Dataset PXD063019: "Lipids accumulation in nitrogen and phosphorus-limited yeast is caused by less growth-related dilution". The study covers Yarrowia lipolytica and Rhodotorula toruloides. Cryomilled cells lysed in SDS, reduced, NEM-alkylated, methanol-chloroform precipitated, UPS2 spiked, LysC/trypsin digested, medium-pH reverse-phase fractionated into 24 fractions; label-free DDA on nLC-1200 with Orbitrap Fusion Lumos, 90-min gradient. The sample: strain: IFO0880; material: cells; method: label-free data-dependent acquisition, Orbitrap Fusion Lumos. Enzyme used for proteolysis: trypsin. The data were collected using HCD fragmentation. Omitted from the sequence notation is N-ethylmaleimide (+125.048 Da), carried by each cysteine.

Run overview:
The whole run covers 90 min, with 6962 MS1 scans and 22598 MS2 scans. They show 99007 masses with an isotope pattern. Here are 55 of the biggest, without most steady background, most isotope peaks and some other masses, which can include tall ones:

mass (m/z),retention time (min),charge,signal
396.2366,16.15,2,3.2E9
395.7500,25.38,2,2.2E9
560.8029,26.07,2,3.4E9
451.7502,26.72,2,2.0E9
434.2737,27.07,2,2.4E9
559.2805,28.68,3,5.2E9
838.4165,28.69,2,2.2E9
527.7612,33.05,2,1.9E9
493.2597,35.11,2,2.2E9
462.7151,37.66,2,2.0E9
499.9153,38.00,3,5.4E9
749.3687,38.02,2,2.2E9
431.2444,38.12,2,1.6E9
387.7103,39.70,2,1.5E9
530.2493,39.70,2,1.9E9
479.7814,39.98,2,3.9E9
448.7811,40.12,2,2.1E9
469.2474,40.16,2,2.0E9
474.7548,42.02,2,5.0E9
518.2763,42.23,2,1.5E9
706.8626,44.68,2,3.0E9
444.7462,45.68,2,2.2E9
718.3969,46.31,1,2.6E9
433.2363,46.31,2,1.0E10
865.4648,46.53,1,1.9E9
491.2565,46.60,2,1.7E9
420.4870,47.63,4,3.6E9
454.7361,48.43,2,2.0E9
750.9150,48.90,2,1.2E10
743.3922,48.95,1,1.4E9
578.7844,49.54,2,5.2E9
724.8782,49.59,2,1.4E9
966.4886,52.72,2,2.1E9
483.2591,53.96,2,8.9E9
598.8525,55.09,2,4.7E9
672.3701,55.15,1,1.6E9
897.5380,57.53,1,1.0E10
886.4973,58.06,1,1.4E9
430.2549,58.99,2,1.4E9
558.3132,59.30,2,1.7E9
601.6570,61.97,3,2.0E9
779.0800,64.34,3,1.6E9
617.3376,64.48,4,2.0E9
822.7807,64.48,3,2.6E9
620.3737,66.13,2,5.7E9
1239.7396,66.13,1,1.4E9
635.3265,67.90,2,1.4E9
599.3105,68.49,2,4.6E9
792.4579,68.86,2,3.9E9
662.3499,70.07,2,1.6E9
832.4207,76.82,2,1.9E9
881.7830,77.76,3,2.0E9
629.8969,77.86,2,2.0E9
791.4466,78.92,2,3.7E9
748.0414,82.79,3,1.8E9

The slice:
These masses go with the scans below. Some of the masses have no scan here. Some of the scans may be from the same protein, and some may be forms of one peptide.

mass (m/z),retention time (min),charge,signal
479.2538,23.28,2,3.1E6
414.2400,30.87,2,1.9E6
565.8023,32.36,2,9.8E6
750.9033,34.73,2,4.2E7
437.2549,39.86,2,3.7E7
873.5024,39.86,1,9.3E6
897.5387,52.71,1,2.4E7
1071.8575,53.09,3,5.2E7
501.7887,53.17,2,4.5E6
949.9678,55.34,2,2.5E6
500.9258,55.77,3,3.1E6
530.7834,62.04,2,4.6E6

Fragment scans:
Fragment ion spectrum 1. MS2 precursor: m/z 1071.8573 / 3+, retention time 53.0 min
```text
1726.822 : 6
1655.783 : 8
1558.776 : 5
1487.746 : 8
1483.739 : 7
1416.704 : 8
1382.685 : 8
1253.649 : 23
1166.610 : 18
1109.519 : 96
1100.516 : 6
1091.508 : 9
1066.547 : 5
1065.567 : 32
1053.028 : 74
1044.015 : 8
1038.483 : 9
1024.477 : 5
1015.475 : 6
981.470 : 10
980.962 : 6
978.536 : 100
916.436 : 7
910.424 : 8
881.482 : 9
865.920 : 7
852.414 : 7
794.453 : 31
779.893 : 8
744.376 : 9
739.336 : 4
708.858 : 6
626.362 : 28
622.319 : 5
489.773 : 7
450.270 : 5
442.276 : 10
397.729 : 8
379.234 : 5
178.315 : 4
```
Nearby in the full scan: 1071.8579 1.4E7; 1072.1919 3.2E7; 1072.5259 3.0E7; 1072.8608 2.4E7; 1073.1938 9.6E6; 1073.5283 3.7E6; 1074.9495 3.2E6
Rank 1: APTTSDSLHAQPPLAAGDTESTSPSPAPSPGLR (confidence 99%)
Source protein: Phosphatidylserine decarboxylase proenzyme 2 (PSD2, A0A2S9ZWU2)
Ion assignments: int(PPLA) = 379.23 | y8 2+ = 397.73 | y4 = 442.28 | int(PPLAA) = 450.27 | y10 2+ = 489.77 | y6 = 626.36 | b14 2+ = 708.86 | b15 2+ = 744.38 | b16 2+ = 779.89 | y8 = 794.45 | b18 2+ = 865.92 | y9 = 881.48 | b9 = 910.42 | b19 2+ = 916.44 | y10 = 978.54 | b20 2+ = 980.96 | b10 = 981.47 | b21-H2O 2+ = 1015.48 | b21 2+ = 1024.48 | y22-H2O 2+ = 1044.02 | y22 2+ = 1053.03 | y11 = 1065.57 | b11-H2O = 1091.51 | b11 = 1109.52 | y12 = 1166.61 | y13 = 1253.65 | y14 = 1382.69 | b14 = 1416.70 | y15 = 1483.74 | b15 = 1487.75 | b16 = 1558.78 | y17 = 1655.78 | y18 = 1726.82

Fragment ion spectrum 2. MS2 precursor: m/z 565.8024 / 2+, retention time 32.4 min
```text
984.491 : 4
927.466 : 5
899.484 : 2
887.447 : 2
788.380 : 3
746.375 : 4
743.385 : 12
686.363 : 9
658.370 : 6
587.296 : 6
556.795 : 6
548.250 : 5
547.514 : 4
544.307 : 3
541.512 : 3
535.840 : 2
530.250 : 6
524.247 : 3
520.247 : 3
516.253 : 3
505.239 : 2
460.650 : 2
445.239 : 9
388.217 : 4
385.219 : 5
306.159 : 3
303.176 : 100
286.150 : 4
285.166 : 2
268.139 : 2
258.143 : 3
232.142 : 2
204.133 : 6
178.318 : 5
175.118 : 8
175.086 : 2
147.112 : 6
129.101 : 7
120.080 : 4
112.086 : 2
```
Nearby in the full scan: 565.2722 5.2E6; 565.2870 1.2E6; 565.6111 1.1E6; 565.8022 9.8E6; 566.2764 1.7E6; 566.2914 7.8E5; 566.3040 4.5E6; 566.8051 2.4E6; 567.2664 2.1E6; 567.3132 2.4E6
Rank 1: RLDMAVGPSGK (confidence 99%)
Source protein: ATP-dependent RNA helicase (FGENESH: predicted gene_5.589, A0A0K3CE24)
Ion assignments: imm. R-NH3 = 112.09 | y1-H2O = 129.10 | y1 = 147.11 | y2 = 204.13 | b3 = 385.22 | y4 = 388.22 | y5 = 445.24 | b4 = 516.25 | y6 = 544.31 | precursor-H2O 2+ = 556.80 | b5 = 587.30 | a6 = 658.37 | b6 = 686.36 | b7 = 743.39 | y8 = 746.38 | b9 = 927.47 | b10 = 984.49

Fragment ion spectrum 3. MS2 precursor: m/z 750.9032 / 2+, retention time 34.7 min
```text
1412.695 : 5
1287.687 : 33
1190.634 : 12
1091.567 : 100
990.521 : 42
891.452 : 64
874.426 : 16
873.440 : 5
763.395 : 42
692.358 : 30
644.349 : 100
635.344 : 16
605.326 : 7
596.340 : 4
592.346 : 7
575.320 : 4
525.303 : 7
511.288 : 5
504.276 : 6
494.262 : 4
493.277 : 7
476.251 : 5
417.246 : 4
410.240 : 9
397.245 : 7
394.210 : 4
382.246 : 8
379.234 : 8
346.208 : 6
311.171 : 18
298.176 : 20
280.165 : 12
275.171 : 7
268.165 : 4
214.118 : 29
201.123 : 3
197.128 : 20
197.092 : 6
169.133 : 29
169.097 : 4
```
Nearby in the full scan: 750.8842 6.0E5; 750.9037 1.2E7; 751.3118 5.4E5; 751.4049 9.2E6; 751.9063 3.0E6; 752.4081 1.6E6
Rank 1: VNPVTVQASTSAAGAK (confidence 99%)
Source protein: Sorting nexin-3 (FGENESH: predicted gene_4.9, A0A0K3CCS2)
Ion assignments: int(PV-CO) = 169.13 | b2-NH3 = 197.09 | int(PV) = 197.13 | y2-NH3 = 201.12 | b2 = 214.12 | y3 = 275.17 | int(PVT-H2O) = 280.17 | int(PVT) = 298.18 | b3 = 311.17 | y4 = 346.21 | a4 = 382.25 | int(PVTV) = 397.25 | b4 = 410.24 | y5 = 417.25 | b5-H2O = 493.28 | b5-NH3 = 494.26 | y6 = 504.28 | b5 = 511.29 | int(PVTVQ) = 525.30 | b6-H2O = 592.35 | int(PVTVQA) = 596.34 | y7 = 605.33 | y14-H2O 2+ = 635.34 | y14 2+ = 644.35 | y8 = 692.36 | y9 = 763.40 | y10-H2O = 873.44 | y10-NH3 = 874.43 | y10 = 891.45 | y11 = 990.52 | y12 = 1091.57 | y13 = 1190.63 | y14 = 1287.69

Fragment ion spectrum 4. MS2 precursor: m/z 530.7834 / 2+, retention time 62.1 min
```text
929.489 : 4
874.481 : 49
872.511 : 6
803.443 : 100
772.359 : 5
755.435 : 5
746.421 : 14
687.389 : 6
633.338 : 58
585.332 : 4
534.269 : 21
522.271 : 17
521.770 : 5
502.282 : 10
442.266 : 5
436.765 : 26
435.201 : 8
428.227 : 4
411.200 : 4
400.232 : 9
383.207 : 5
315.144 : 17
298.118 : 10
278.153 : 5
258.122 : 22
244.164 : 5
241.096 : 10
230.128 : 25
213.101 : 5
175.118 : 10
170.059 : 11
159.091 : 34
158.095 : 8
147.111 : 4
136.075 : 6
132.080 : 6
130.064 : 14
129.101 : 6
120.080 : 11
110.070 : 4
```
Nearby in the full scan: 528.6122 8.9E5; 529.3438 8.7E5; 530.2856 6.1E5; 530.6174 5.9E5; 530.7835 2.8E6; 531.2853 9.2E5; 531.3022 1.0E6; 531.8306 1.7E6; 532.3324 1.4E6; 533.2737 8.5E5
Rank 1: WAGIVVMER (confidence 99%)
Source protein: Proteophosphoglycan ppg4 (FGENESH: predicted gene_1.680, A0A0K3C593)
Ion assignments: imm. W = 159.09 | y1 = 175.12 | a2 = 230.13 | b2 = 258.12 | b3 = 315.14 | a4 = 400.23 | b4 = 428.23 | y3 = 435.20 | precursor-NH3 2+ = 522.27 | y4 = 534.27 | y5 = 633.34 | y6 = 746.42 | y7 = 803.44 | y8 = 874.48

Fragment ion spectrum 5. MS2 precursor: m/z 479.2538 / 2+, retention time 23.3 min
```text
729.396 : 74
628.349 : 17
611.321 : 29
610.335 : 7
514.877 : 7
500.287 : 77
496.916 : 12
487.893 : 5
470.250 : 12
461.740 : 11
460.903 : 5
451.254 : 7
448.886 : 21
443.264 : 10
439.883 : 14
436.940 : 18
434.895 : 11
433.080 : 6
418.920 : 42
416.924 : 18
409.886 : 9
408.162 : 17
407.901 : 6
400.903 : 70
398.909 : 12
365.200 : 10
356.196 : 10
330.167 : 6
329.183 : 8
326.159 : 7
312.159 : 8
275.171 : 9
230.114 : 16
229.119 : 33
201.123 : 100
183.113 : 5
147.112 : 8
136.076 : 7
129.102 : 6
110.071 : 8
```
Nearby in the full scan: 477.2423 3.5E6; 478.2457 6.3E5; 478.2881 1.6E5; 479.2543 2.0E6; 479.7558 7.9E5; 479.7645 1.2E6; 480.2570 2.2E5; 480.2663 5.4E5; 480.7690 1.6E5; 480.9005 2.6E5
Rank 1: DLTQGPAGAK (confidence 90%)
Source protein: ATP-dependent RNA helicase (FGENESH: predicted gene_5.589, A0A0K3CE24)
Ion assignments: y1-H2O = 129.10 | y1 = 147.11 | a2 = 201.12 | b2 = 229.12 | int(TQ) = 230.11 | y3 = 275.17 | b3-H2O = 312.16 | y4-NH3 = 329.18 | b3 = 330.17 | y8-H2O 2+ = 356.20 | y8 2+ = 365.20 | y5 = 443.26 | precursor-H2O 2+ = 470.25 | y6 = 500.29 | y7-NH3 = 611.32 | y7 = 628.35 | y8 = 729.40

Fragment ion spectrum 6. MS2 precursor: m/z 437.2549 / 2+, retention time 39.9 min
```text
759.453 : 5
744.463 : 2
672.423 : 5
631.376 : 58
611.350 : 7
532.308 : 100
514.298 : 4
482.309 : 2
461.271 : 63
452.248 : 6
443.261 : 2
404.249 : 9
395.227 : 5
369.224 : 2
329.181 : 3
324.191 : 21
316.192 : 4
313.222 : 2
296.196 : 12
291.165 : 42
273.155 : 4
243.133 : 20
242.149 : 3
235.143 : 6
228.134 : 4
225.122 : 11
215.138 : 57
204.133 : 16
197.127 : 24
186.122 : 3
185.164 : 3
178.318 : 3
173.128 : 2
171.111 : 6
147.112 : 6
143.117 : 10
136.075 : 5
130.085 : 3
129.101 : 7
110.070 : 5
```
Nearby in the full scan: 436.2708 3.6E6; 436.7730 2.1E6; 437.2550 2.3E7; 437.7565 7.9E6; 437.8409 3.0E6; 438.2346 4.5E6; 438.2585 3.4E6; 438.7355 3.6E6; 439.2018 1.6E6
Rank 1: ELVAGLSGK (confidence 99%)
Source protein: ATP-dependent RNA helicase (FGENESH: predicted gene_5.589, A0A0K3CE24)
Ion assignments: y1-H2O = 129.10 | y1-NH3 = 130.09 | int(VA-CO) = 143.12 | y1 = 147.11 | int(VA) = 171.11 | y2-H2O = 186.12 | y2 = 204.13 | a2 = 215.14 | b2-H2O = 225.12 | int(VAG) = 228.13 | int(AGL) = 242.15 | b2 = 243.13 | y3-H2O = 273.16 | y3 = 291.17 | y7 2+ = 316.19 | b3-H2O = 324.19 | int(AGLS) = 329.18 | b4-H2O = 395.23 | y4 = 404.25 | y5-H2O = 443.26 | b5-H2O = 452.25 | y5 = 461.27 | y6-H2O = 514.30 | y6 = 532.31 | y7 = 631.38 | y8 = 744.46

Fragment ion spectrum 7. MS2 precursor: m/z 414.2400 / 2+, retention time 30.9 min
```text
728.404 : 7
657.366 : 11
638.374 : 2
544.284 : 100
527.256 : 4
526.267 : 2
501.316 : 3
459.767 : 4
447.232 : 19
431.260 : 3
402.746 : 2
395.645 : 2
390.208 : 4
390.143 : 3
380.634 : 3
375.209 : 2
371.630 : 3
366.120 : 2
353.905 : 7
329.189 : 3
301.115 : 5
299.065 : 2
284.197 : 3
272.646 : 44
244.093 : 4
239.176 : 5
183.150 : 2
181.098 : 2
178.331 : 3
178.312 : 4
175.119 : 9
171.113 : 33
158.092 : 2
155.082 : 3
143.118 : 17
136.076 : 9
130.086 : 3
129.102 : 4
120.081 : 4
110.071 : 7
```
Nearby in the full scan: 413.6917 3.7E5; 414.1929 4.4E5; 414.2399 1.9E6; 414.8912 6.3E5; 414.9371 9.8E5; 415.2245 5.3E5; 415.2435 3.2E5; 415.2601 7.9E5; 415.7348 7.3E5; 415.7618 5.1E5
Rank 1: VALPGSGAR (confidence 99%)
Source protein: Proteophosphoglycan ppg4 (FGENESH: predicted gene_1.680, A0A0K3C593)
Ion assignments: a2 = 143.12 | int(PG) = 155.08 | y1-NH3 = 158.09 | b2 = 171.11 | y1 = 175.12 | y6 2+ = 272.65 | b3 = 284.20 | y7 2+ = 329.19 | y4 = 390.21 | y5 = 447.23 | y6-NH3 = 527.26 | y6 = 544.28 | y7 = 657.37 | y8 = 728.40

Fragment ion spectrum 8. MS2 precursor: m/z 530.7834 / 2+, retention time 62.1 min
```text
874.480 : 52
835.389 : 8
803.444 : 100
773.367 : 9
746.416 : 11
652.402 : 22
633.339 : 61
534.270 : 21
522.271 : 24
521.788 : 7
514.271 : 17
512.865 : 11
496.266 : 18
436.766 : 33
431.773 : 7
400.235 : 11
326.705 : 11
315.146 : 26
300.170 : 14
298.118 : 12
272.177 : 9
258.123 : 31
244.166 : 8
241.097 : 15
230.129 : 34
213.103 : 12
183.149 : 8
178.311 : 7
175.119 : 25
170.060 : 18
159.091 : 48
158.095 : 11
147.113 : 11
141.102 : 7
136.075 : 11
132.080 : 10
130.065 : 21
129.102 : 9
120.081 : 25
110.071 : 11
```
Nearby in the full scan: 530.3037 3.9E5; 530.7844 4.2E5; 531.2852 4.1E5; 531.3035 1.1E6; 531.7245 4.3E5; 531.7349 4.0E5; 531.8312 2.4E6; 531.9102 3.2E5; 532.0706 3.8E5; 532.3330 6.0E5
Same precursor as scan 4 and at about the same time. Recurring here: scan 4's b2, b3, y1, y4, y5, y6, y7 and y8.
Rank 1: WAGIVVMER (confidence 99%)
Source protein: Proteophosphoglycan ppg4 (FGENESH: predicted gene_1.680, A0A0K3C593)
Ion assignments: imm. W = 159.09 | y1 = 175.12 | a2 = 230.13 | b2 = 258.12 | b3 = 315.15 | precursor-NH3 2+ = 522.27 | y4 = 534.27 | y5 = 633.34 | y6 = 746.42 | y7 = 803.44 | y8 = 874.48

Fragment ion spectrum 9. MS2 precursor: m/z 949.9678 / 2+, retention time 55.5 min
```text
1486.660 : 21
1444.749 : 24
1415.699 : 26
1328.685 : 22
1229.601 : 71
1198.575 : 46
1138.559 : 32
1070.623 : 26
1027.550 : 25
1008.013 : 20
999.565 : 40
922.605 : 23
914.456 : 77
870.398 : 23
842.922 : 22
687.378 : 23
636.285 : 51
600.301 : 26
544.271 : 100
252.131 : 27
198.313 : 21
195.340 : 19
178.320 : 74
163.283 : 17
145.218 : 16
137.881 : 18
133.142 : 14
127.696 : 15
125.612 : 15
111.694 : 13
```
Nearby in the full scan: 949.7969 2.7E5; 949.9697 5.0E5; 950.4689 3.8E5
Rank 1: VDPTASVSDLPSSVPNADK (confidence 90%)
Source protein: Proteophosphoglycan ppg4 (FGENESH: predicted gene_1.680, A0A0K3C593)
Ion assignments: y5 = 544.27 | y17 2+ = 842.92 | y9 = 914.46 | y10 = 1027.55 | y12 = 1229.60 | y14 = 1415.70

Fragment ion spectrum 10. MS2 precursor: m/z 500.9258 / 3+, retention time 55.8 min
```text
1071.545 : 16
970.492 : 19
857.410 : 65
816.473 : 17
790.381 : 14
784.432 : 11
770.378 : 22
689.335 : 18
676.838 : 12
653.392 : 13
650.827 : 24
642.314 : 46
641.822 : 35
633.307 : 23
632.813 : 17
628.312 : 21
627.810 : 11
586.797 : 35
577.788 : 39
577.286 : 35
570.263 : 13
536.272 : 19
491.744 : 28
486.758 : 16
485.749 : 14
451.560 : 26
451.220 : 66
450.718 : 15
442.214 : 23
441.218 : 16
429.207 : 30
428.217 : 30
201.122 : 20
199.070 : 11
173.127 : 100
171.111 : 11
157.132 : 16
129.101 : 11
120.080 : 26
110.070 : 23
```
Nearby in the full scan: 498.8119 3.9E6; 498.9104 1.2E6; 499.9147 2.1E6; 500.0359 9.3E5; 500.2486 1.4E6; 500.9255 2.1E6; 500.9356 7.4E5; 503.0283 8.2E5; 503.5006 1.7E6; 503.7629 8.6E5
Rank 1: SLQTTISSLEHER (confidence 99%)
Source protein: Proteophosphoglycan ppg4 (FGENESH: predicted gene_13.258, A0A0K3CPD7)
Ion assignments: imm. H = 110.07 | a2 = 173.13 | b2 = 201.12 | y7 2+ = 429.21 | y3 = 441.22 | y8 2+ = 485.75 | y9 2+ = 536.27 | y4 = 570.26 | y10-H2O 2+ = 577.79 | y10 2+ = 586.80 | y11-H2O 2+ = 641.82 | y11-NH3 2+ = 642.31 | y11 2+ = 650.83 | y6 = 770.38 | y7 = 857.41 | y8 = 970.49 | y9 = 1071.55

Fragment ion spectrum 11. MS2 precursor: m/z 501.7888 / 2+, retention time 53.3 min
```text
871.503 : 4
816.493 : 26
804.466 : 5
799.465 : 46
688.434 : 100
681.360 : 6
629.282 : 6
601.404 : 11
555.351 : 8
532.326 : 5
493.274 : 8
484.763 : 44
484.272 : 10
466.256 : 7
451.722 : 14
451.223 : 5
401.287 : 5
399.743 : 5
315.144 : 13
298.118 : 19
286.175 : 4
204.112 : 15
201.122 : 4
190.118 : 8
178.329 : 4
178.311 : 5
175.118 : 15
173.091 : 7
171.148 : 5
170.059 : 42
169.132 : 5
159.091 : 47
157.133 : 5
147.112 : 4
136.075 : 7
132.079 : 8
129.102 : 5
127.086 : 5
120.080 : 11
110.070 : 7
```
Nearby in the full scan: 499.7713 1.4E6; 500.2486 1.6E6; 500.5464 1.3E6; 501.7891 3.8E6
Rank 1: WQSTVLLR (confidence 95%)
Source protein: Proteophosphoglycan ppg4 (FGENESH: predicted gene_1.680, A0A0K3C593)
Ion assignments: imm. W = 159.09 | y1 = 175.12 | int(TV) = 201.12 | b2-NH3 = 298.12 | b2 = 315.14 | y7-H2O 2+ = 399.74 | y3 = 401.29 | precursor-NH3 2+ = 493.27 | y5 = 601.40 | y6 = 688.43 | y7-NH3 = 799.47 | y7 = 816.49

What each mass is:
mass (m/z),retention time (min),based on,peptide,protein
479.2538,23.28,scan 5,DLTQGPAGAK,ATP-dependent RNA helicase (A0A0K3CE24)
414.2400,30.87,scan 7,VALPGSGAR,Proteophosphoglycan ppg4 (A0A0K3C593)
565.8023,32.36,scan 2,RLDMAVGPSGK,ATP-dependent RNA helicase (A0A0K3CE24)
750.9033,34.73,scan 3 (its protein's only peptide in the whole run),VNPVTVQASTSAAGAK,Sorting nexin-3 (A0A0K3CCS2) (rests on one peptide)
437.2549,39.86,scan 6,ELVAGLSGK,ATP-dependent RNA helicase (A0A0K3CE24)
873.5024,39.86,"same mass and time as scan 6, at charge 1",ELVAGLSGK,ATP-dependent RNA helicase (A0A0K3CE24)
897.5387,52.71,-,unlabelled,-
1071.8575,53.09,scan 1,APTTSDSLHAQPPLAAGDTESTSPSPAPSPGLR,PSD2
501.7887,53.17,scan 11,WQSTVLLR,Proteophosphoglycan ppg4 (A0A0K3C593)
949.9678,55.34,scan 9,VDPTASVSDLPSSVPNADK,Proteophosphoglycan ppg4 (A0A0K3C593)
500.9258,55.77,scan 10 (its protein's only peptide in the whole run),SLQTTISSLEHER,Proteophosphoglycan ppg4 (A0A0K3CPD7) (rests on one peptide)
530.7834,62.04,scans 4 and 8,WAGIVVMER,Proteophosphoglycan ppg4 (A0A0K3C593)

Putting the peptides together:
- Scans 2, 5 and 6: 3 peptides of ATP-dependent RNA helicase (FGENESH: predicted gene_5.589, A0A0K3CE24). These scans cover residues 106-116, 190-198 and 509-518 of its 942 residues.
- Scans 4, 7, 8, 9 and 11: 4 peptides of Proteophosphoglycan ppg4 (FGENESH: predicted gene_1.680, A0A0K3C593). These scans cover residues 169-177, 349-356, 1198-1206 and 1563-1581 of its 1819 residues.